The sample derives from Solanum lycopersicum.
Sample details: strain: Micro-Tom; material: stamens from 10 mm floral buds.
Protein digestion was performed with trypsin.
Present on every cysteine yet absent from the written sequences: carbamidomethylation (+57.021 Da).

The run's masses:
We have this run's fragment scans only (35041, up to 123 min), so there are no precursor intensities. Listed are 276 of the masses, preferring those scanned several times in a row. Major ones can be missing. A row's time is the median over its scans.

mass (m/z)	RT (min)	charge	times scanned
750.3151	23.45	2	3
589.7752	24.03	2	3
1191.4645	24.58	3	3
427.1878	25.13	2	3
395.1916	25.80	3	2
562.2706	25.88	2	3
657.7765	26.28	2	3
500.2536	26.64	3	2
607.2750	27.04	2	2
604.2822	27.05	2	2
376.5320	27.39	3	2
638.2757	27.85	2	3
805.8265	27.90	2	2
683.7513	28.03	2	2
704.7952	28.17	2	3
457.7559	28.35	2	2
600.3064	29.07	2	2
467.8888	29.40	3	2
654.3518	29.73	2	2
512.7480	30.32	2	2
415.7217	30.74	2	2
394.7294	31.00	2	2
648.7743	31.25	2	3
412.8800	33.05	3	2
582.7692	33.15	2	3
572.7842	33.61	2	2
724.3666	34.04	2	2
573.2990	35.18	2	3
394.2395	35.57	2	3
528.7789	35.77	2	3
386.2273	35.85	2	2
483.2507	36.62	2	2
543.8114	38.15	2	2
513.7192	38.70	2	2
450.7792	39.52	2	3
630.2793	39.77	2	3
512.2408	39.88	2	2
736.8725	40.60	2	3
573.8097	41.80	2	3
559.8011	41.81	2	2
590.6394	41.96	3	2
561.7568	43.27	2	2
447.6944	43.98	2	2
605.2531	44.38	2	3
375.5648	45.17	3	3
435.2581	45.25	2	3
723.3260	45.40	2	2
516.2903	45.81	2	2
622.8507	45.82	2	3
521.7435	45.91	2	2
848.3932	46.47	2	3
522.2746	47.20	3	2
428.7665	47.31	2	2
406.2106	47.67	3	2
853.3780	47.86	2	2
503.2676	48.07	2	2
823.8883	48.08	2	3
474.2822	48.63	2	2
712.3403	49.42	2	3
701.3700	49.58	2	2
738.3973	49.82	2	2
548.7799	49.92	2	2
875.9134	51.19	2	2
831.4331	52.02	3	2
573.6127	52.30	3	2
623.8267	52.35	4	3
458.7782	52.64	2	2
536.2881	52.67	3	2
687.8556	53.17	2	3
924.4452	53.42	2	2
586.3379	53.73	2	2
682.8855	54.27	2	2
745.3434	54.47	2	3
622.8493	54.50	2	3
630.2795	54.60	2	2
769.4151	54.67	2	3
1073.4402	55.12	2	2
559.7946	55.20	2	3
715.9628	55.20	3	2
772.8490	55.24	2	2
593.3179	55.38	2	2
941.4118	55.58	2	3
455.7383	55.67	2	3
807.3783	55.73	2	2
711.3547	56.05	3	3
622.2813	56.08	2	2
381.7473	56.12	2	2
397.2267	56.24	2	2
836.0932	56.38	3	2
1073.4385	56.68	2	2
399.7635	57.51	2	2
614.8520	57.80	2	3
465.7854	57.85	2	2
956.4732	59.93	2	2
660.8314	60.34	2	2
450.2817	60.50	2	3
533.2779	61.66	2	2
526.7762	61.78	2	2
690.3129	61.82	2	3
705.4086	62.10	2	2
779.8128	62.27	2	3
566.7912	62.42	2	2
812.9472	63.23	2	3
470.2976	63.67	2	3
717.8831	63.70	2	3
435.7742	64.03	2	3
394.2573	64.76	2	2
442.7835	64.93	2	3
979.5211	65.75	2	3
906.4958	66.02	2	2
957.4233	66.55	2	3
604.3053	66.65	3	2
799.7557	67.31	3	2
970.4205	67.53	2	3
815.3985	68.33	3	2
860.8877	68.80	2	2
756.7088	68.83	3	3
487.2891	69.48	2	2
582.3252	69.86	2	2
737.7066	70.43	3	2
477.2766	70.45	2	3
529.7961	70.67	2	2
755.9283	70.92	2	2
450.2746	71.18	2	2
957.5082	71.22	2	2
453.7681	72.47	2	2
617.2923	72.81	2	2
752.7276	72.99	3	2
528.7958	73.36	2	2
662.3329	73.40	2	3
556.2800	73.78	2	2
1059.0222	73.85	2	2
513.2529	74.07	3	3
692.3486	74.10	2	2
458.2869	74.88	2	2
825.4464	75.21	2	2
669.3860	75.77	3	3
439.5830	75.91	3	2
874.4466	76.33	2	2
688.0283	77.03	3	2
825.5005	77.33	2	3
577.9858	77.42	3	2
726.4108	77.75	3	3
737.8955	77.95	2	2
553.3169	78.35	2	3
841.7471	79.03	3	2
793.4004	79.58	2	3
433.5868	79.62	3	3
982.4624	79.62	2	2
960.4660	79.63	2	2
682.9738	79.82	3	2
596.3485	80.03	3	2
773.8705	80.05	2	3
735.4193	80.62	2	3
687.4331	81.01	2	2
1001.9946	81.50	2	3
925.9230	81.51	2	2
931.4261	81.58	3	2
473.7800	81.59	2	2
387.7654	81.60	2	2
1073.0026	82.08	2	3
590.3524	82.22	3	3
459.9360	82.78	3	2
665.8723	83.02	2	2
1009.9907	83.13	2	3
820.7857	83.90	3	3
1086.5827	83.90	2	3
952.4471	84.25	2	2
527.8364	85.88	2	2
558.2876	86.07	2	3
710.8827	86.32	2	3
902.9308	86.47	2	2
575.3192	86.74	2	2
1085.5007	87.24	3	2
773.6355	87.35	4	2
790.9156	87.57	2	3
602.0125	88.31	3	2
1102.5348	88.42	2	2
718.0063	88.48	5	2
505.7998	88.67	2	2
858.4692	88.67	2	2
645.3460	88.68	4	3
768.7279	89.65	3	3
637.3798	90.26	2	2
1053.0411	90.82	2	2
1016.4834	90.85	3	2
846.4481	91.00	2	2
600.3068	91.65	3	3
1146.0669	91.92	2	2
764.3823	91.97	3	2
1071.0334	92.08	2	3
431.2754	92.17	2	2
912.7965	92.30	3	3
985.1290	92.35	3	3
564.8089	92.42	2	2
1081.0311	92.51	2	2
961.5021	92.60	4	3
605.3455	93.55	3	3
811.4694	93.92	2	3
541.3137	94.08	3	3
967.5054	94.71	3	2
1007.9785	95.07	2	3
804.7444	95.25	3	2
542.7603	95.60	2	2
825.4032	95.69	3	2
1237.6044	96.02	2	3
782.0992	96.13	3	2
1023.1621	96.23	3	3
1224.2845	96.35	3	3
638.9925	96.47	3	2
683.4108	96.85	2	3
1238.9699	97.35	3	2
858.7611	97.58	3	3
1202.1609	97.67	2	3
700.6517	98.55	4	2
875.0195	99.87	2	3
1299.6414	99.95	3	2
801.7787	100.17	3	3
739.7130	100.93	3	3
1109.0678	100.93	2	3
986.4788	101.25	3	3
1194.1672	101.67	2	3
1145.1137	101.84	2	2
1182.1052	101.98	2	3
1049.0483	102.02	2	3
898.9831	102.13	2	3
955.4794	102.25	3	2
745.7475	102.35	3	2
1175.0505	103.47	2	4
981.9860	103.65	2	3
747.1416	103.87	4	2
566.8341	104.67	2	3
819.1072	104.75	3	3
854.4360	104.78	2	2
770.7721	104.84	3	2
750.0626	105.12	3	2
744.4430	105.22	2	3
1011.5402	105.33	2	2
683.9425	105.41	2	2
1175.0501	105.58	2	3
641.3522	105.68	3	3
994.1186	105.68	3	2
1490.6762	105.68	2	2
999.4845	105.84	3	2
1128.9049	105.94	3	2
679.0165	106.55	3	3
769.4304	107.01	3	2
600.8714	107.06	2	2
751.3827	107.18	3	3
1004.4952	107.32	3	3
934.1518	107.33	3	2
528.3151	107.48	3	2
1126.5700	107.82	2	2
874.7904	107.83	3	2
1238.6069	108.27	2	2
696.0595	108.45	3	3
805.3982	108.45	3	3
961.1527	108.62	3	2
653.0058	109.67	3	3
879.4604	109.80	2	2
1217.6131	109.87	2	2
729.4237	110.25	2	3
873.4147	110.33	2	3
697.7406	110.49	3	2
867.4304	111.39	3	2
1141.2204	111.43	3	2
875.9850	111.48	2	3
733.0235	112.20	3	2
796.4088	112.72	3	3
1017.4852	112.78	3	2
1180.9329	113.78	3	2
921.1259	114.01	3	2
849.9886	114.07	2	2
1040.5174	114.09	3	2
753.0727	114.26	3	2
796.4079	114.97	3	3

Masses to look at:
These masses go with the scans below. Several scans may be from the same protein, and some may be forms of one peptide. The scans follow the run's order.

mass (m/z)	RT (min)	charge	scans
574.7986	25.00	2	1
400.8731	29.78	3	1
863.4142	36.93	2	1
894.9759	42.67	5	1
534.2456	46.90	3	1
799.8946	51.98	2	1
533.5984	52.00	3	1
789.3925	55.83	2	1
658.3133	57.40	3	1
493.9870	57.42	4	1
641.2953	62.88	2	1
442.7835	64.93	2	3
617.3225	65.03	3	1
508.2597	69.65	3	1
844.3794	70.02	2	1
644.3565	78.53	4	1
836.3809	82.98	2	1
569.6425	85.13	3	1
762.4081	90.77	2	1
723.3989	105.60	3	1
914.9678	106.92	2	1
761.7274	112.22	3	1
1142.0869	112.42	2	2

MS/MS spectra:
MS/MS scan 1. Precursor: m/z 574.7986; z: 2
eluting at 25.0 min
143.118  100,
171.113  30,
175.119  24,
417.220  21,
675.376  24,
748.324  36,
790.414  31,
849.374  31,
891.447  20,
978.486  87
Peptide matches:
#1 GLSTDSDVAKR | very high
Assignments:
m/z 175.12: y1
m/z 675.38: y6
m/z 790.41: y7
m/z 891.45: y8
m/z 978.49: y9
m/z 171.11: b2
m/z 143.12: a2

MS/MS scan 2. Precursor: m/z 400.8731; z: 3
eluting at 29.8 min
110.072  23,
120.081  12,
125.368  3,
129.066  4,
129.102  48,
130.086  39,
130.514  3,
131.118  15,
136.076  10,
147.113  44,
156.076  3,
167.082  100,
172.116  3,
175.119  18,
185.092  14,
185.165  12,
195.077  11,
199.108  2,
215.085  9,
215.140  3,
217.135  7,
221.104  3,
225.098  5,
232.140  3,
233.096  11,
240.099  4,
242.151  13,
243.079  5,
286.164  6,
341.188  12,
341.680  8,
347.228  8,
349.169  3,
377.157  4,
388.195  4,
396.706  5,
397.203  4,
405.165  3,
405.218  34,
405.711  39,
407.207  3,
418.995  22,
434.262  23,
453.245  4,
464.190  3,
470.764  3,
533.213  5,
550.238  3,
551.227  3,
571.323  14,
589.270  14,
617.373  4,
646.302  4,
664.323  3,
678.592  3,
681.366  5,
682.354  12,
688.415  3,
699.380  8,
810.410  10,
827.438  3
Peptide matches:
#1 EMLQQHSSLK | very high
Assignments:
m/z 147.11: y1
m/z 347.23: y3
m/z 434.26: y4
m/z 571.32: y5
m/z 286.16: y5²⁺
m/z 699.38: y6
m/z 827.44: y7
m/z 470.76: y8²⁺
m/z 129.10: y1-H2O
m/z 130.09: y1-NH3
m/z 681.37: y6-H2O
m/z 682.35: y6-NH3
m/z 341.19: y6-H2O²⁺
m/z 341.68: y6-NH3²⁺
m/z 810.41: y7-NH3
m/z 405.22: y7-H2O²⁺
m/z 405.71: y7-NH3²⁺
m/z 243.08: b2-H2O
m/z 233.10: a2
m/z 225.10: internal HS
m/z 242.15: internal LQ
m/z 110.07: imm. H

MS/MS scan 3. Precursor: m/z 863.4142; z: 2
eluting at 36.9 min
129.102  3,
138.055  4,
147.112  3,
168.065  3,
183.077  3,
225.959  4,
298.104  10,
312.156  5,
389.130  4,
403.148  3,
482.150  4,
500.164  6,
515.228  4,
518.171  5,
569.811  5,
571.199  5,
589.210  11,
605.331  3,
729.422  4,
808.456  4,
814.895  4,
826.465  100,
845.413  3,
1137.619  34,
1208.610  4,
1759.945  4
Peptide matches:
#1 EADSDAPVDPPKVEEK | high
Assignments:
m/z 147.11: y1
m/z 729.42: y6
m/z 826.47: y7
m/z 1137.62: y10
m/z 403.15: b4
m/z 518.17: b5
m/z 589.21: b6
m/z 129.10: y1-H2O
m/z 808.46: y7-H2O
m/z 183.08: b2-H2O
m/z 298.10: b3-H2O
m/z 500.16: b5-H2O
m/z 571.20: b6-H2O
m/z 312.16: internal PVD
m/z 389.13: internal ADSD

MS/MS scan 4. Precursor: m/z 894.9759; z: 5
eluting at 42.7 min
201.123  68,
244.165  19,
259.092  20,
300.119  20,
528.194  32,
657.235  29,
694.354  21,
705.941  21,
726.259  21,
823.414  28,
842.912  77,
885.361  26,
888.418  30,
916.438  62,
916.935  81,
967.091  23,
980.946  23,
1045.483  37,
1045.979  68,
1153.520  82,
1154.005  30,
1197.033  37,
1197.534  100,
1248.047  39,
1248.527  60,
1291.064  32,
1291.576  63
Peptide matches:
#1 EVPADEDESVDEEETSESTSSEEEGEEEDAEKAEDEKKPK | high
Assignments:
m/z 244.17: y2
m/z 694.35: y12²⁺
m/z 823.41: y14²⁺
m/z 916.44: y16²⁺
m/z 980.95: y17²⁺
m/z 1045.48: y18²⁺
m/z 1153.52: y20²⁺
m/z 1197.03: y21²⁺
m/z 1291.06: y23²⁺
m/z 885.36: b8
m/z 201.12: a2
m/z 528.19: internal PADED
m/z 657.24: internal PADEDE
m/z 916.94: y16²⁺ iso1
m/z 1045.98: y18²⁺ iso1
m/z 1197.53: y21²⁺ iso1
m/z 1291.58: y23²⁺ iso1

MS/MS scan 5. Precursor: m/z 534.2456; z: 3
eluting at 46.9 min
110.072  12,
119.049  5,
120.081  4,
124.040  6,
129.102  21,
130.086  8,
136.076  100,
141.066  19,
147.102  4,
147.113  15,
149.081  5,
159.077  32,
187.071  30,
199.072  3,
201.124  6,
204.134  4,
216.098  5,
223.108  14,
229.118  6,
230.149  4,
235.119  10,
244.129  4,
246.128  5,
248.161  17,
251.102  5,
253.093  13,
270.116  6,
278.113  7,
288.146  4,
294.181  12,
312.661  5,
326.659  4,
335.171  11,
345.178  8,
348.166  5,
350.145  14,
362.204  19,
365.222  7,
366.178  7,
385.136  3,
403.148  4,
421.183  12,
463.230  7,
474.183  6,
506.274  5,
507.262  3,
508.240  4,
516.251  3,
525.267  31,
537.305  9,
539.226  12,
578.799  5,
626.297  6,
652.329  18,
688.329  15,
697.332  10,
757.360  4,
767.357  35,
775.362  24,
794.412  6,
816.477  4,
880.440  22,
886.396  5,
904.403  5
Peptide matches:
#1 APHDLYESYYNTK | very high
Assignments:
m/z 147.11: y1
m/z 248.16: y2
m/z 362.20: y3
m/z 525.27: y4
m/z 688.33: y5
m/z 775.36: y6
m/z 904.40: y7
m/z 421.18: b4
m/z 697.33: b6
m/z 129.10: y1-H2O
m/z 130.09: y1-NH3
m/z 230.15: y2-H2O
m/z 345.18: y3-NH3
m/z 508.24: y4-NH3
m/z 886.40: y7-H2O
m/z 288.15: b3-H2O
m/z 516.25: b5-H2O
m/z 201.12: internal DL-CO
m/z 216.10: internal NT
m/z 223.11: internal SY-CO
m/z 229.12: internal DL
m/z 235.12: internal PH
m/z 251.10: internal SY
m/z 253.09: internal HD
m/z 278.11: internal YN
m/z 350.15: internal PHD
m/z 366.18: internal HDL
m/z 463.23: internal PHDL
m/z 626.30: internal PHDLY
m/z 110.07: imm. H
m/z 136.08: imm. Y
Probable co-eluting peptide: GELDDTAAFK (2+, m/z 533.76): b2 187.07, y2 294.18, y5 537.31, y6 652.33, y7 767.36, y8 880.44

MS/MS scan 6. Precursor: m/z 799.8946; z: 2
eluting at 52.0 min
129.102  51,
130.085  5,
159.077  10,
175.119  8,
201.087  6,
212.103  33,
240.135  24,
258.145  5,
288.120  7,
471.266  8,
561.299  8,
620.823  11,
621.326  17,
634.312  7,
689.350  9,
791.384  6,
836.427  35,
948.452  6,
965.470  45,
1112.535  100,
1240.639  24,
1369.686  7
Peptide matches:
#1 ASAEKFEFQAEVSR | very high
Assignments:
m/z 175.12: y1
m/z 561.30: y5
m/z 689.35: y6
m/z 836.43: y7
m/z 965.47: y8
m/z 1112.54: y9
m/z 1240.64: y10
m/z 620.82: y10²⁺
m/z 1369.69: y11
m/z 159.08: b2
m/z 634.31: b6
m/z 948.45: y8-NH3
m/z 212.10: b3-H2O
m/z 791.38: parent-NH3²⁺
m/z 201.09: internal AE
m/z 240.14: internal EK-H2O
m/z 258.15: internal EK
m/z 288.12: internal SAE
m/z 621.33: y10²⁺ iso1

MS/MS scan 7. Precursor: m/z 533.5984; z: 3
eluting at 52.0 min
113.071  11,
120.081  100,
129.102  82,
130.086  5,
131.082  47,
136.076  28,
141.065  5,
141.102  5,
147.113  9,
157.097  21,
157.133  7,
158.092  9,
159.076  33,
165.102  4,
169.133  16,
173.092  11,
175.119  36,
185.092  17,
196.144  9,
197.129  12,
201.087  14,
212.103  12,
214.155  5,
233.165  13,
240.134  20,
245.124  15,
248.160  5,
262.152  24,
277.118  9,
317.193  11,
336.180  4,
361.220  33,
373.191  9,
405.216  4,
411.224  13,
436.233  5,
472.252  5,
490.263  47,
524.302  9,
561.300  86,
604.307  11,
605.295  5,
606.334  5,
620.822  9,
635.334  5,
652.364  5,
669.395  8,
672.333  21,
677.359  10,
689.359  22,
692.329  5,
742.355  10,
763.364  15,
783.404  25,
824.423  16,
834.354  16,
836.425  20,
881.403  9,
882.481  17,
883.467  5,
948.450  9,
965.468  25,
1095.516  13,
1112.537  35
Same neutral mass as scan 6, in a different charge state and at about the same time. Shared peaks include scan 6's b2, y1, y5, y6, y7, y8, y9 and y10²⁺.
Peptide matches:
#1 ASAEKFEFQAEVSR | very high
Assignments:
m/z 175.12: y1
m/z 262.15: y2
m/z 361.22: y3
m/z 490.26: y4
m/z 561.30: y5
m/z 689.36: y6
m/z 836.43: y7
m/z 965.47: y8
m/z 1112.54: y9
m/z 620.82: y10²⁺
m/z 159.08: b2
m/z 763.36: b7
m/z 158.09: y1-NH3
m/z 245.12: y2-NH3
m/z 472.25: y4-H2O
m/z 672.33: y6-NH3
m/z 336.18: y6-H2O²⁺
m/z 948.45: y8-NH3
m/z 1095.52: y9-NH3
m/z 141.07: b2-H2O
m/z 212.10: b3-H2O
m/z 131.08: a2
m/z 173.09: internal AE-CO
m/z 201.09: internal AE
m/z 277.12: internal FE
m/z 405.22: internal EKF
m/z 120.08: imm. F
Probable co-eluting peptide: SPVMQLYTK (2+, m/z 533.78): y1 147.11, b2 185.09, y2 248.16, y3 411.22, y5 652.36, y6 783.40, y7 882.48

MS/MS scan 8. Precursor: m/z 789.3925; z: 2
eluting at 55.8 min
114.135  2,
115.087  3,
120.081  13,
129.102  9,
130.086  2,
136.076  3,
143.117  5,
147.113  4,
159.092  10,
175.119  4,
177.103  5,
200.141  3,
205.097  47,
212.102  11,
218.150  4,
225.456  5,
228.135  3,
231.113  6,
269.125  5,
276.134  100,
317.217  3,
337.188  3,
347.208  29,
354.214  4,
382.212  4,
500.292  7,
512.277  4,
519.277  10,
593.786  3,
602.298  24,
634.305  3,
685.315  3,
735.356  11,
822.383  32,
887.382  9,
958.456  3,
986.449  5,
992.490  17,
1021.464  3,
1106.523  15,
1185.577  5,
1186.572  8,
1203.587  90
Peptide matches:
#1 FGAVPNGLSTDSDVAK | very high
Assignments:
m/z 147.11: y1
m/z 218.15: y2
m/z 317.22: y3
m/z 519.28: y5
m/z 634.31: y6
m/z 735.36: y7
m/z 822.38: y8
m/z 992.49: y10
m/z 1106.52: y11
m/z 1203.59: y12
m/z 602.30: y12²⁺
m/z 205.10: b2
m/z 276.13: b3
m/z 129.10: y1-H2O
m/z 130.09: y1-NH3
m/z 200.14: y2-H2O
m/z 1185.58: y12-H2O
m/z 593.79: y12-NH3²⁺
m/z 177.10: a2
m/z 212.10: internal PN
m/z 228.14: internal GAV
m/z 269.13: internal PNG
m/z 120.08: imm. F

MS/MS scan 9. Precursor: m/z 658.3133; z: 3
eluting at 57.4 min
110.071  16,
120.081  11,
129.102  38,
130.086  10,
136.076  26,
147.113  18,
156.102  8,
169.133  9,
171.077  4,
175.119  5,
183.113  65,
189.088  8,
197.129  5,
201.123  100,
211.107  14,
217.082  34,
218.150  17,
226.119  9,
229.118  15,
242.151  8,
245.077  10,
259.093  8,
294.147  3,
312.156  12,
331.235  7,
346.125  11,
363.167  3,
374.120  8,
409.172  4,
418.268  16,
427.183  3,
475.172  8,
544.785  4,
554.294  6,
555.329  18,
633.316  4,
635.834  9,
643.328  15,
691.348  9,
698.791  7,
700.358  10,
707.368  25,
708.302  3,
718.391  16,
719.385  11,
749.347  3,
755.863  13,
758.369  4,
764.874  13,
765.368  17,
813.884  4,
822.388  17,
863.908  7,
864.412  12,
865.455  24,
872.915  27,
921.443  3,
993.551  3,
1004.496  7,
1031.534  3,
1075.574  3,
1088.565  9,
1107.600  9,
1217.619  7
Peptide matches:
#1 EVTDEEYNKFYHSLAK | very high
Assignments:
m/z 147.11: y1
m/z 218.15: y2
m/z 331.24: y3
m/z 418.27: y4
m/z 555.33: y5
m/z 718.39: y6
m/z 865.46: y7
m/z 993.55: y8
m/z 1107.60: y9
m/z 554.29: y9²⁺
m/z 635.83: y10²⁺
m/z 700.36: y11²⁺
m/z 764.87: y12²⁺
m/z 822.39: y13²⁺
m/z 872.92: y14²⁺
m/z 229.12: b2
m/z 129.10: y1-H2O
m/z 130.09: y1-NH3
m/z 691.35: y11-H2O²⁺
m/z 755.86: y12-H2O²⁺
m/z 813.88: y13-NH3²⁺
m/z 863.91: y14-H2O²⁺
m/z 864.41: y14-NH3²⁺
m/z 211.11: b2-H2O
m/z 312.16: b3-H2O
m/z 427.18: b4-H2O
m/z 201.12: a2
m/z 189.09: internal TD-CO
m/z 217.08: internal TD
m/z 245.08: internal DE
m/z 259.09: internal EE
m/z 346.13: internal TDE
m/z 374.12: internal DEE
m/z 475.17: internal TDEE
m/z 110.07: imm. H
m/z 120.08: imm. F
m/z 136.08: imm. Y

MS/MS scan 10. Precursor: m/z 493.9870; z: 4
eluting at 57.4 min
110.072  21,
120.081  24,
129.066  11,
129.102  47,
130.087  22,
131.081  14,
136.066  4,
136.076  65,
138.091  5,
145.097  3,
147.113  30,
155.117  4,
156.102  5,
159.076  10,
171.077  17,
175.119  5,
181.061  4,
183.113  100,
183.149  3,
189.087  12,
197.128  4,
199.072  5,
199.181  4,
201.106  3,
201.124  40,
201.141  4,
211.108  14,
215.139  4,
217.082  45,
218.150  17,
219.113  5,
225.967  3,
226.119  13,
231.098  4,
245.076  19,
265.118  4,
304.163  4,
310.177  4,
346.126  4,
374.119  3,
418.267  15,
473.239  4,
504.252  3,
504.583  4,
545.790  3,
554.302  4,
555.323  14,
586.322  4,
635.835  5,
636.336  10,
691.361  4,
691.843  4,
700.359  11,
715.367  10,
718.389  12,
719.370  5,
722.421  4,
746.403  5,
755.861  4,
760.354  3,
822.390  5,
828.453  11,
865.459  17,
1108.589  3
Same neutral mass as scan 9, at another charge and at about the same time. The peaks in common include scan 9's y4, y5, y6, y7, y9²⁺, y10²⁺, y11²⁺ and y13²⁺.
Peptide matches:
#1 EVTDEEYNKFYHSLAK | very high
Assignments:
m/z 147.11: y1
m/z 218.15: y2
m/z 418.27: y4
m/z 555.32: y5
m/z 718.39: y6
m/z 865.46: y7
m/z 554.30: y9²⁺
m/z 635.84: y10²⁺
m/z 700.36: y11²⁺
m/z 822.39: y13²⁺
m/z 129.10: y1-H2O
m/z 130.09: y1-NH3
m/z 545.79: y9-NH3²⁺
m/z 691.84: y11-NH3²⁺
m/z 211.11: b2-H2O
m/z 201.12: a2
m/z 189.09: internal TD-CO
m/z 199.07: internal TD-H2O
m/z 217.08: internal TD
m/z 245.08: internal DE
m/z 346.13: internal TDE
m/z 374.12: internal DEE
m/z 110.07: imm. H
m/z 120.08: imm. F
m/z 136.08: imm. Y

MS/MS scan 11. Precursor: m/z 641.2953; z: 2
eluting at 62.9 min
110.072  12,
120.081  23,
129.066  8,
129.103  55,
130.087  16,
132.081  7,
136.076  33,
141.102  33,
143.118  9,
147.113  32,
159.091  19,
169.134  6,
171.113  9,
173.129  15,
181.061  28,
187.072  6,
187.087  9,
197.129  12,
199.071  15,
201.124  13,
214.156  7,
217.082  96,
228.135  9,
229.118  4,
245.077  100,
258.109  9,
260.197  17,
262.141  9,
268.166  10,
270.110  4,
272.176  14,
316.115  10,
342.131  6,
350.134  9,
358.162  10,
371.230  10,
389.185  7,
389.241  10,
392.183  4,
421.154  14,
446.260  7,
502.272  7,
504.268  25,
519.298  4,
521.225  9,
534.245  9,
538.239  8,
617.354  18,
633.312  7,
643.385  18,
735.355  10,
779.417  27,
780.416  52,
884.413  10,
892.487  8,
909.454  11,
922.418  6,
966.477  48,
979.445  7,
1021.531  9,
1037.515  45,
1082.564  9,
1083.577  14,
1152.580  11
Peptide matches:
#1 DEAGEYLDELK | very high
Assignments:
m/z 147.11: y1
m/z 260.20: y2
m/z 389.24: y3
m/z 504.27: y4
m/z 617.35: y5
m/z 780.42: y6
m/z 909.45: y7
m/z 966.48: y8
m/z 1037.52: y9
m/z 245.08: b2
m/z 316.12: b3
m/z 129.10: y1-H2O
m/z 130.09: y1-NH3
m/z 371.23: y3-H2O
m/z 217.08: a2
m/z 129.07: internal AG
m/z 187.07: internal GE
m/z 201.12: internal LD-CO
m/z 229.12: internal LD
m/z 258.11: internal EAG
m/z 350.13: internal GEY
m/z 358.16: internal LDE
m/z 392.18: internal YLD
m/z 521.23: internal EYLD
m/z 136.08: imm. Y
Probable co-eluting peptide: KMEIPYCIVK (2+, m/z 640.84): b3 389.19, b4 502.27, y4 519.30, y6 779.42, b7 922.42, y9 1152.58

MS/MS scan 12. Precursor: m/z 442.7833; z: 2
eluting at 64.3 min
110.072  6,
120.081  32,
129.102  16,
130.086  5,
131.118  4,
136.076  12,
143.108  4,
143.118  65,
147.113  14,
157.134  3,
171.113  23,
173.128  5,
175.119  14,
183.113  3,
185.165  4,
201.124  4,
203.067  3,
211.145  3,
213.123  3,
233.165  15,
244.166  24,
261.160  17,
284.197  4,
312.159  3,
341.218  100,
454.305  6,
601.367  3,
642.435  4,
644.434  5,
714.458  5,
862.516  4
Peptide matches:
#1 AVLFIPPK | very high
Assignments:
m/z 147.11: y1
m/z 244.17: y2
m/z 341.22: y3
m/z 454.31: y4
m/z 601.37: y5
m/z 714.46: y6
m/z 171.11: b2
m/z 284.20: b3
m/z 129.10: y1-H2O
m/z 130.09: y1-NH3
m/z 143.12: a2
m/z 211.15: internal IP
m/z 233.17: internal LF-CO
m/z 261.16: internal LF
m/z 120.08: imm. F

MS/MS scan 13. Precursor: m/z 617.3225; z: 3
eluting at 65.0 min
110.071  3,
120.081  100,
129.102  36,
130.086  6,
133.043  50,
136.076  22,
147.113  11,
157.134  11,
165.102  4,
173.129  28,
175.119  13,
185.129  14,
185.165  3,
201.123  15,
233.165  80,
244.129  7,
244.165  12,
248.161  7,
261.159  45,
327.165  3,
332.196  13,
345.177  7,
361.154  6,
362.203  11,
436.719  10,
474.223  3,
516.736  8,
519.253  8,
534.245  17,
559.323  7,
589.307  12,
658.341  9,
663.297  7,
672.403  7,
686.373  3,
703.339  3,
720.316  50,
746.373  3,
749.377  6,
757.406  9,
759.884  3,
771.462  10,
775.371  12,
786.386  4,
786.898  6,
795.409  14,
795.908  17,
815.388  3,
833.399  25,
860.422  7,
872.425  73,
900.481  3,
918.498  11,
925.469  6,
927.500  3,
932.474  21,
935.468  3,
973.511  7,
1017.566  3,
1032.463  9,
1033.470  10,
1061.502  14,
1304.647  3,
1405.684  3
Peptide matches:
#1 FLALTDKEVLGEGDNTK | very high
Assignments:
m/z 147.11: y1
m/z 248.16: y2
m/z 362.20: y3
m/z 534.25: y5
m/z 663.30: y6
m/z 720.32: y7
m/z 833.40: y8
m/z 932.47: y9
m/z 1061.50: y10
m/z 1304.65: y12
m/z 1405.68: y13
m/z 703.34: y13²⁺
m/z 759.88: y14²⁺
m/z 795.41: y15²⁺
m/z 261.16: b2
m/z 332.20: b3
m/z 918.50: b8
m/z 1017.57: b9
m/z 129.10: y1-H2O
m/z 130.09: y1-NH3
m/z 345.18: y3-NH3
m/z 815.39: y8-H2O
m/z 786.39: y15-H2O²⁺
m/z 786.90: y15-NH3²⁺
m/z 900.48: b8-H2O
m/z 233.17: a2
m/z 157.13: internal LA-CO
m/z 185.13: internal LA
m/z 244.13: internal DK
m/z 474.22: internal TDKE
m/z 120.08: imm. F
m/z 795.91: y15²⁺ iso1

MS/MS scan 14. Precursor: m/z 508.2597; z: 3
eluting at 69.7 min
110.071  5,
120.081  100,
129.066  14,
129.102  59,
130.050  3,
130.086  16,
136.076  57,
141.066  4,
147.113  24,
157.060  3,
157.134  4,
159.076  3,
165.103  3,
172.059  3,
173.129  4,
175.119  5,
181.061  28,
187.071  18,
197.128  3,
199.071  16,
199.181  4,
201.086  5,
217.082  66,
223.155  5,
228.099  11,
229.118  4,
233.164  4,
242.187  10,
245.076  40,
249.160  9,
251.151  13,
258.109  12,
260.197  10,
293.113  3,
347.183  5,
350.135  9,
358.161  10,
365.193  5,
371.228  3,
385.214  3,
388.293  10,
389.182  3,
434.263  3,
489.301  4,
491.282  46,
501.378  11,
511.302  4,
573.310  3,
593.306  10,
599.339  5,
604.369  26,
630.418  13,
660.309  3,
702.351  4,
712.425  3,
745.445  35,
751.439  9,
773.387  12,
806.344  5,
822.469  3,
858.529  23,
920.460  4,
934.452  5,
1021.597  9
Against scan 11, this peptide measures about 241.18 Da heavier. Recurring here: that scan's b2, y1 and y2. Moved by the same mass: that scan's y3 to 630.42 (y5 here), y4 to 745.45 (y6 here), y5 to 858.53 (y7 here), y6 to 1021.60 (y8 here).
Peptide matches:
#1 DEAGEYLDELKLK | very high
Assignments:
m/z 147.11: y1
m/z 260.20: y2
m/z 388.29: y3
m/z 501.38: y4
m/z 630.42: y5
m/z 745.45: y6
m/z 858.53: y7
m/z 1021.60: y8
m/z 511.30: y8²⁺
m/z 245.08: b2
m/z 129.10: y1-H2O
m/z 130.09: y1-NH3
m/z 242.19: y2-H2O
m/z 217.08: a2
m/z 258.11: internal EAG
m/z 350.14: internal GEY
m/z 358.16: internal LDE
m/z 371.23: internal ELK
m/z 136.08: imm. Y
Probable co-eluting peptide: MKEIAEAFLGSTVK (3+, m/z 508.61): y4 434.26, y5 491.28, b5 573.31, y6 604.37, b6 702.35, y7 751.44, b7 773.39, y8 822.47, b8 920.46

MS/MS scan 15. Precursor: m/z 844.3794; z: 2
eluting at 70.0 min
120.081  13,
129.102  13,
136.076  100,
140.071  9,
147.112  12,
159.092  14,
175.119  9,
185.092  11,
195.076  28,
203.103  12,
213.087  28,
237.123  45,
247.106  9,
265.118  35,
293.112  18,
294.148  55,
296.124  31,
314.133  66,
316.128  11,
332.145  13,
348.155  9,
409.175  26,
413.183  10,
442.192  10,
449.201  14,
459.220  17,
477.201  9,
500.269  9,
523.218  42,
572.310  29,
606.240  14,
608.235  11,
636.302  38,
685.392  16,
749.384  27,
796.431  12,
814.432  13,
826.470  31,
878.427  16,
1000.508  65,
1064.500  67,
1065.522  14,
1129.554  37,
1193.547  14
Peptide matches:
#1 ETTYEWELLNDM(ox)K | very high
Assignments:
m/z 147.11: y1
m/z 294.15: y2
m/z 409.18: y3
m/z 523.22: y4
m/z 636.30: y5
m/z 749.38: y6
m/z 878.43: y7
m/z 1064.50: y8
m/z 1193.55: y9
m/z 332.15: b3
m/z 129.10: y1-H2O
m/z 459.22: y4-CH4SO
m/z 685.39: y6-CH4SO
m/z 814.43: y7-CH4SO
m/z 1000.51: y8-CH4SO
m/z 1129.55: y9-CH4SO
m/z 213.09: b2-H2O
m/z 314.13: b3-H2O
m/z 477.20: b4-H2O
m/z 606.24: b5-H2O
m/z 203.10: a2
m/z 237.12: internal TY-CO
m/z 247.11: internal TY-H2O
m/z 265.12: internal TY
m/z 293.11: internal YE
m/z 316.13: internal EW
m/z 608.24: internal YEWE
m/z 136.08: imm. Y
m/z 159.09: imm. W

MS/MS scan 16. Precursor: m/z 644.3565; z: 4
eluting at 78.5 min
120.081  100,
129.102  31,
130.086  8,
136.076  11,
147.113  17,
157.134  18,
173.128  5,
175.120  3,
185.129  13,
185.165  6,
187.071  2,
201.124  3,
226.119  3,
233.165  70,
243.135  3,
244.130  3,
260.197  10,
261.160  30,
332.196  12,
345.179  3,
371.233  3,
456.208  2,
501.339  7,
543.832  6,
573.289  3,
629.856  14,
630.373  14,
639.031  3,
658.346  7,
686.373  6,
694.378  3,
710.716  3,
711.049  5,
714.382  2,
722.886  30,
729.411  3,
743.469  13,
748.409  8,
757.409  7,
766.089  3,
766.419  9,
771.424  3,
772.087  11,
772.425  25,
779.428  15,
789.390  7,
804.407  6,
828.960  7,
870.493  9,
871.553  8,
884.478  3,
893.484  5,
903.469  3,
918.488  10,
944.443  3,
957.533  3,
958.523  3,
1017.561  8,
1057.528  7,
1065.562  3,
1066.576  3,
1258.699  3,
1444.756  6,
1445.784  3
Relative to scan 13, this peptide measures about 724.45 Da heavier. Recurring here: scan 13's b2, b3, b8, b9 and y1. Moved by the same mass, divided by the ion's charge: scan 13's y5 to 1258.70 (y11 here), y7 to 1444.76 (y13 here), y13²⁺ to 1065.56 (y19²⁺ here).
Peptide matches:
#1 FLALTDKEVLGEGDNTKLEIQIK | very high
Assignments:
m/z 147.11: y1
m/z 260.20: y2
m/z 501.34: y4
m/z 630.37: y5
m/z 743.47: y6
m/z 871.55: y7
m/z 543.83: y9²⁺
m/z 1258.70: y11
m/z 629.86: y11²⁺
m/z 694.38: y12²⁺
m/z 1444.76: y13
m/z 722.89: y13²⁺
m/z 779.43: y14²⁺
m/z 828.96: y15²⁺
m/z 893.48: y16²⁺
m/z 957.53: y17²⁺
m/z 1065.56: y19²⁺
m/z 710.72: y19³⁺
m/z 748.41: y20³⁺
m/z 772.09: y21³⁺
m/z 261.16: b2
m/z 332.20: b3
m/z 918.49: b8
m/z 1017.56: b9
m/z 129.10: y1-H2O
m/z 130.09: y1-NH3
m/z 371.23: y3-NH3
m/z 714.38: y13-NH3²⁺
m/z 884.48: y16-H2O²⁺
m/z 772.43: b7-NH3
m/z 233.17: a2
m/z 157.13: internal LA-CO
m/z 185.13: internal LA
m/z 187.07: internal GE
m/z 243.14: internal LE
m/z 244.13: internal DK
m/z 345.18: internal TDK
m/z 120.08: imm. F
m/z 711.05: y19³⁺ iso1

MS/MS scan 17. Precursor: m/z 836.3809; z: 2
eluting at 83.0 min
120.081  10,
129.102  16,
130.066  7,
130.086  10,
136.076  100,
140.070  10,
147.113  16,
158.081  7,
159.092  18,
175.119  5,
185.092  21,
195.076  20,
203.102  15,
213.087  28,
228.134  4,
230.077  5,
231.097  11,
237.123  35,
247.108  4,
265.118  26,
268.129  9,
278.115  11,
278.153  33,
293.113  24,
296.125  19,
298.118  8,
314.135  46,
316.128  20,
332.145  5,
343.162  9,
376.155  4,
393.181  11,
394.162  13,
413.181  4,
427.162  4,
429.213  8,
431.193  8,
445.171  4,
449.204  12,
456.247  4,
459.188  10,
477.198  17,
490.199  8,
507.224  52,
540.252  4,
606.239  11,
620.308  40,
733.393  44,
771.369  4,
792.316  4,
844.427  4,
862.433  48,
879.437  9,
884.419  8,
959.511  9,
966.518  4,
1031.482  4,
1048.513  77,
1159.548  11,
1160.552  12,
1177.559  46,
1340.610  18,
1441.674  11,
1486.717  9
Compared with scan 15, the neutral mass is about 16.00 Da lighter. Shared peaks include scan 15's b3 and y1. Shifted by that mass: that scan's y2 to 278.15, y3 to 393.18, y4 to 507.22, y5 to 620.31, y6 to 733.39.
Peptide matches:
#1 ETTYEWELLNDMK | very high
Assignments:
m/z 147.11: y1
m/z 278.15: y2
m/z 393.18: y3
m/z 507.22: y4
m/z 620.31: y5
m/z 733.39: y6
m/z 862.43: y7
m/z 1048.51: y8
m/z 1177.56: y9
m/z 1340.61: y10
m/z 1441.67: y11
m/z 231.10: b2
m/z 332.15: b3
m/z 129.10: y1-H2O
m/z 130.09: y1-NH3
m/z 376.16: y3-NH3
m/z 490.20: y4-NH3
m/z 844.43: y7-H2O
m/z 1031.48: y8-NH3
m/z 1159.55: y9-H2O
m/z 213.09: b2-H2O
m/z 314.14: b3-H2O
m/z 477.20: b4-H2O
m/z 606.24: b5-H2O
m/z 792.32: b6-H2O
m/z 203.10: a2
m/z 228.13: internal LN
m/z 230.08: internal ND
m/z 237.12: internal TY-CO
m/z 247.11: internal TY-H2O
m/z 265.12: internal TY
m/z 293.11: internal YE
m/z 298.12: internal EW-H2O
m/z 316.13: internal EW
m/z 343.16: internal LND
m/z 394.16: internal TYE
m/z 427.16: internal EWE-H2O
m/z 429.21: internal WEL
m/z 445.17: internal EWE
m/z 456.25: internal LLND
m/z 136.08: imm. Y
m/z 159.09: imm. W
m/z 1160.55: y9-H2O iso1

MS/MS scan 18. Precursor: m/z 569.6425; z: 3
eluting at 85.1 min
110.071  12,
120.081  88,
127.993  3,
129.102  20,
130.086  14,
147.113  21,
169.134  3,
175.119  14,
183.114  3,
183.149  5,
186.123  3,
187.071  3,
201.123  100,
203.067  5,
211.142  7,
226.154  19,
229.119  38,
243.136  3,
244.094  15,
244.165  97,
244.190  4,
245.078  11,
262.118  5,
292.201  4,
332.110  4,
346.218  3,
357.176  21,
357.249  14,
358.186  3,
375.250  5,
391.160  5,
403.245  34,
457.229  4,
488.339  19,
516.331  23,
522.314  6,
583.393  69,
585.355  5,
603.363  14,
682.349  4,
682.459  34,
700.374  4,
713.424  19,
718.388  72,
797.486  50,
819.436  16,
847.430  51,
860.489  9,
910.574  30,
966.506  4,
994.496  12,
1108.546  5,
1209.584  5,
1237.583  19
Peptide matches:
#1 RVFISDEFNELLPK | very high
Assignments:
m/z 147.11: y1
m/z 244.17: y2
m/z 357.25: y3
m/z 713.42: y6
m/z 860.49: y7
m/z 403.25: b3
m/z 516.33: b4
m/z 603.36: b5
m/z 718.39: b6
m/z 847.43: b7
m/z 994.50: b8
m/z 1108.55: b9
m/z 1237.58: b10
m/z 129.10: y1-H2O
m/z 130.09: y1-NH3
m/z 226.15: y2-H2O
m/z 120.08: b2-NH3²⁺
m/z 585.36: b5-H2O
m/z 700.37: b6-H2O
m/z 375.25: a3
m/z 819.44: a7
m/z 966.51: a8
m/z 1209.58: a10
m/z 183.11: internal IS-H2O
m/z 183.15: internal LP-CO
m/z 201.12: internal IS
m/z 203.07: internal SD
m/z 211.14: internal LP
m/z 243.14: internal EL
m/z 244.09: internal NE
m/z 245.08: internal DE
m/z 262.12: internal FN
m/z 332.11: internal SDE
m/z 357.18: internal NEL
m/z 391.16: internal EFN

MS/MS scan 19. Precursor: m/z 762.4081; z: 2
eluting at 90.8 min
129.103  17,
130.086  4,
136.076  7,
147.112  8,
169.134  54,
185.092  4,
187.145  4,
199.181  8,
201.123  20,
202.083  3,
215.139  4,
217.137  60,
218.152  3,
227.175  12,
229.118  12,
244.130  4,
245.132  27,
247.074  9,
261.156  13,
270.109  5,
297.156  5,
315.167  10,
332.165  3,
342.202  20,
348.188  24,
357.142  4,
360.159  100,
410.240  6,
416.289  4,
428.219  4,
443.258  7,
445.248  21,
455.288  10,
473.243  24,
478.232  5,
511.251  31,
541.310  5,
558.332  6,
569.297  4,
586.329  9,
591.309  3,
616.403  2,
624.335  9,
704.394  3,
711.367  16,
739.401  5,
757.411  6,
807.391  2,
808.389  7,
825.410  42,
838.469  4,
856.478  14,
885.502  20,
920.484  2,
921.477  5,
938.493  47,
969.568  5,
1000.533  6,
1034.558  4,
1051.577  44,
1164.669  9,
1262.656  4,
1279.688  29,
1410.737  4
Peptide matches:
#1 LMDILINSLYSNK | very high
Assignments:
m/z 147.11: y1
m/z 261.16: y2
m/z 348.19: y3
m/z 511.25: y4
m/z 624.34: y5
m/z 711.37: y6
m/z 825.41: y7
m/z 938.49: y8
m/z 1051.58: y9
m/z 1164.67: y10
m/z 1279.69: y11
m/z 1410.74: y12
m/z 245.13: b2
m/z 360.16: b3
m/z 473.24: b4
m/z 586.33: b5
m/z 129.10: y1-H2O
m/z 130.09: y1-NH3
m/z 244.13: y2-NH3
m/z 808.39: y7-NH3
m/z 920.48: y8-H2O
m/z 1034.56: y9-NH3
m/z 1262.66: y11-NH3
m/z 217.14: a2
m/z 332.17: a3
m/z 445.25: a4
m/z 558.33: a5
m/z 199.18: internal IL-CO
m/z 201.12: internal SL
m/z 202.08: internal NS
m/z 227.18: internal IL
m/z 229.12: internal DI
m/z 247.07: internal MD
m/z 297.16: internal INS-H2O
m/z 315.17: internal INS
m/z 342.20: internal DIL
m/z 455.29: internal DILI
m/z 478.23: internal NSLY
m/z 136.08: imm. Y
Probable co-eluting peptide: KLEELGSVLTTLDPGDSIVVAK (3+, m/z 762.09): y2 218.15, y4 416.29, y6 616.40, b7 757.41, b8 856.48, y9 885.50, b9 969.57, y10 1000.53

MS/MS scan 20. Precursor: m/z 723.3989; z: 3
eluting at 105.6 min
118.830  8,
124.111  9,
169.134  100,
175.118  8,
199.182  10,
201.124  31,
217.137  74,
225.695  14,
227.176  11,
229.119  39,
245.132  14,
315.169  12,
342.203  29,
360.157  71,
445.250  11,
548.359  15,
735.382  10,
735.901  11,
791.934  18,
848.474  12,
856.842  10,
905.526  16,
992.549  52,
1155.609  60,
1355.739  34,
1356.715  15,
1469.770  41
Compared with scan 19, this peptide measures about 644.37 Da heavier. The peaks in common include that scan's b2 and b3. Shifted by that mass: scan 19's y2 to 905.53 (y7 here), y3 to 992.55 (y8 here), y4 to 1155.61 (y9 here), y6 to 1355.74 (y11 here), y7 to 1469.77 (y12 here).
Peptide matches:
#1 LMDILINSLYSNKDIFLR | very high
Assignments:
m/z 175.12: y1
m/z 548.36: y4
m/z 905.53: y7
m/z 992.55: y8
m/z 1155.61: y9
m/z 1355.74: y11
m/z 1469.77: y12
m/z 735.38: y12²⁺
m/z 791.93: y13²⁺
m/z 848.47: y14²⁺
m/z 245.13: b2
m/z 360.16: b3
m/z 217.14: a2
m/z 199.18: internal IL-CO
m/z 201.12: internal SL
m/z 227.18: internal IL
m/z 229.12: internal DI
m/z 342.20: internal DIL

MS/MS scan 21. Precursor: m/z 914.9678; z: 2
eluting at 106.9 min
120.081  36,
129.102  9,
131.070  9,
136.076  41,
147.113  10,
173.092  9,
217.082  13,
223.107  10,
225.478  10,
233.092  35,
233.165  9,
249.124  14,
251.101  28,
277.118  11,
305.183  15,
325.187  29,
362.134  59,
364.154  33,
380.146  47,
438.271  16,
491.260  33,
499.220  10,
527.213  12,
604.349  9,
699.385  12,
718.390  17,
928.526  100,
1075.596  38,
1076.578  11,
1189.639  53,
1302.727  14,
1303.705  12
Peptide matches:
#1 YSEFINFPINLWASK | very high
Assignments:
m/z 147.11: y1
m/z 305.18: y3
m/z 491.26: y4
m/z 604.35: y5
m/z 718.39: y6
m/z 928.53: y8
m/z 1075.60: y9
m/z 1189.64: y10
m/z 1302.73: y11
m/z 251.10: b2
m/z 380.15: b3
m/z 527.21: b4
m/z 129.10: y1-H2O
m/z 233.09: b2-H2O
m/z 362.13: b3-H2O
m/z 223.11: a2
m/z 499.22: a4
m/z 217.08: internal SE
m/z 249.12: internal EF-CO
m/z 277.12: internal EF
m/z 325.19: internal PIN
m/z 364.15: internal SEF
m/z 438.27: internal PINL
m/z 120.08: imm. F
m/z 136.08: imm. Y

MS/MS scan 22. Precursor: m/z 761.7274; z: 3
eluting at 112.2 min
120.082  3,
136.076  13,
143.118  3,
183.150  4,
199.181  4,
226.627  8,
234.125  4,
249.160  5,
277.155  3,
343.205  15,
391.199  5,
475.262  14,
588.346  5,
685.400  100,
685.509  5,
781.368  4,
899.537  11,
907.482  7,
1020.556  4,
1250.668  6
Peptide matches:
#1 YLNFLM(ox)GLVDSDTLPLNVSR | high
Assignments:
m/z 475.26: y4
m/z 588.35: y5
m/z 685.40: y6
m/z 343.21: y6²⁺
m/z 899.54: y8
m/z 277.16: b2
m/z 391.20: b3
m/z 781.37: b6-NH3
m/z 249.16: a2
m/z 120.08: imm. F
m/z 136.08: imm. Y

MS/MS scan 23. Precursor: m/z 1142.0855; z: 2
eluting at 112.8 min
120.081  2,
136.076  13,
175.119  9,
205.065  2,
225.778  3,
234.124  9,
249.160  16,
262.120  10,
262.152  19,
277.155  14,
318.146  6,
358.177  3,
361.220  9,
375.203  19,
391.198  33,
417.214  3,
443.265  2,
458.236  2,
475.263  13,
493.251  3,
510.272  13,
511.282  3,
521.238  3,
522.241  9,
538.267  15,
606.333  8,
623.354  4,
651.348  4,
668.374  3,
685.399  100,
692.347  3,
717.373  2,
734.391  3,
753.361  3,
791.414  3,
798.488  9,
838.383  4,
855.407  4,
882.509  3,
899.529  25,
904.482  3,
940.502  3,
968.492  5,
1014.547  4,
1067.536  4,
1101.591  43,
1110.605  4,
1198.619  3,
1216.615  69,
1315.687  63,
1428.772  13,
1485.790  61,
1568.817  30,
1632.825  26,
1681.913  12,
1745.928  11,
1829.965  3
Same neutral mass as scan 22, at another charge. The peaks in common include scan 22's b2, b3, y4, y6 and y8.
Peptide matches:
#1 YLNFLM(ox)GLVDSDTLPLNVSR | very high
Assignments:
m/z 175.12: y1
m/z 262.15: y2
m/z 361.22: y3
m/z 475.26: y4
m/z 685.40: y6
m/z 798.49: y7
m/z 899.53: y8
m/z 1101.59: y10
m/z 1216.62: y11
m/z 1315.69: y12
m/z 1428.77: y13
m/z 1485.79: y14
m/z 1632.83: y15
m/z 277.16: b2
m/z 391.20: b3
m/z 538.27: b4
m/z 651.35: b5
m/z 855.41: b7
m/z 968.49: b8
m/z 458.24: y4-NH3
m/z 668.37: y6-NH3
m/z 882.51: y8-NH3
m/z 734.39: y14-H2O²⁺
m/z 1681.91: y16-CH4SO
m/z 521.24: b4-NH3
m/z 791.41: b7-CH4SO
m/z 838.38: b7-NH3
m/z 249.16: a2
m/z 510.27: a4
m/z 623.35: a5
m/z 940.50: a8
m/z 205.07: internal M(ox)G
m/z 234.12: internal NF-CO
m/z 262.12: internal NF
m/z 318.15: internal LM(ox)G
m/z 375.20: internal LNF
m/z 417.21: internal M(ox)GLV
m/z 522.24: internal NFLM(ox)
m/z 120.08: imm. F
m/z 136.08: imm. Y

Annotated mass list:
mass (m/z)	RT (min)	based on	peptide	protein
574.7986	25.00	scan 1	GLSTDSDVAKR	Endoplasmin homolog (A0A3Q7GBI5)
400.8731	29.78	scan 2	EMLQQHSSLK	Endoplasmin homolog (A0A3Q7GBI5)
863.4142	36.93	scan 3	EADSDAPVDPPKVEEK	Endoplasmin homolog (A0A3Q7GBI5)
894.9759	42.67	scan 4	EVPADEDESVDEEETSESTSSEEEGEEEDAEKAEDEKKPK	Endoplasmin homolog (A0A3Q7GBI5)
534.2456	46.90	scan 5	APHDLYESYYNTK	Endoplasmin homolog (A0A3Q7GBI5)
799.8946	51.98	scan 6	ASAEKFEFQAEVSR	Endoplasmin homolog (A0A3Q7GBI5)
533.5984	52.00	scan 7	ASAEKFEFQAEVSR	Endoplasmin homolog (A0A3Q7GBI5)
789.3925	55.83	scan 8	FGAVPNGLSTDSDVAK	Endoplasmin homolog (A0A3Q7GBI5)
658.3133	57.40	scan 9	EVTDEEYNKFYHSLAK	Endoplasmin homolog (A0A3Q7GBI5)
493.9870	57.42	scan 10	EVTDEEYNKFYHSLAK	Endoplasmin homolog (A0A3Q7GBI5)
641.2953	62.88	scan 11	DEAGEYLDELK	Endoplasmin homolog (A0A3Q7GBI5)
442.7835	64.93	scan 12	AVLFIPPK	Endoplasmin homolog (A0A3Q7GBI5)
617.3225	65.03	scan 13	FLALTDKEVLGEGDNTK	Endoplasmin homolog (A0A3Q7GBI5)
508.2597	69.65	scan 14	DEAGEYLDELKLK	Endoplasmin homolog (A0A3Q7GBI5)
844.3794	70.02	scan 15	ETTYEWELLNDM(ox)K	Endoplasmin homolog (A0A3Q7GBI5)
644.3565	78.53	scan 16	FLALTDKEVLGEGDNTKLEIQIK	Endoplasmin homolog (A0A3Q7GBI5)
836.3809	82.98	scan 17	ETTYEWELLNDMK	Endoplasmin homolog (A0A3Q7GBI5)
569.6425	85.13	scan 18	RVFISDEFNELLPK	Endoplasmin homolog (A0A3Q7GBI5)
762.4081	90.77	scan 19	LMDILINSLYSNK	Endoplasmin homolog (A0A3Q7GBI5)
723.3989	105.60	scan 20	LMDILINSLYSNKDIFLR	Endoplasmin homolog (A0A3Q7GBI5)
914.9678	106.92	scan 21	YSEFINFPINLWASK	Endoplasmin homolog (A0A3Q7GBI5)
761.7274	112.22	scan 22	YLNFLM(ox)GLVDSDTLPLNVSR	Endoplasmin homolog (A0A3Q7GBI5)
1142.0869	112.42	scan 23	YLNFLM(ox)GLVDSDTLPLNVSR	Endoplasmin homolog (A0A3Q7GBI5)

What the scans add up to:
- Scans 1, 2, 3, 4, 5, 6, 7, 8, 9, 10, 11, 12, 13, 14, 15, 16, 17, 18, 19, 20, 21, 22 and 23: 19 peptides of Endoplasmin homolog (LOC101265819, A0A3Q7GBI5). These scans cover residues 31-63, 75-106, 121-143, 255-267, 273-287, 292-331, 337-349, 358-373, 396-416 and 426-469 of its 812 residues.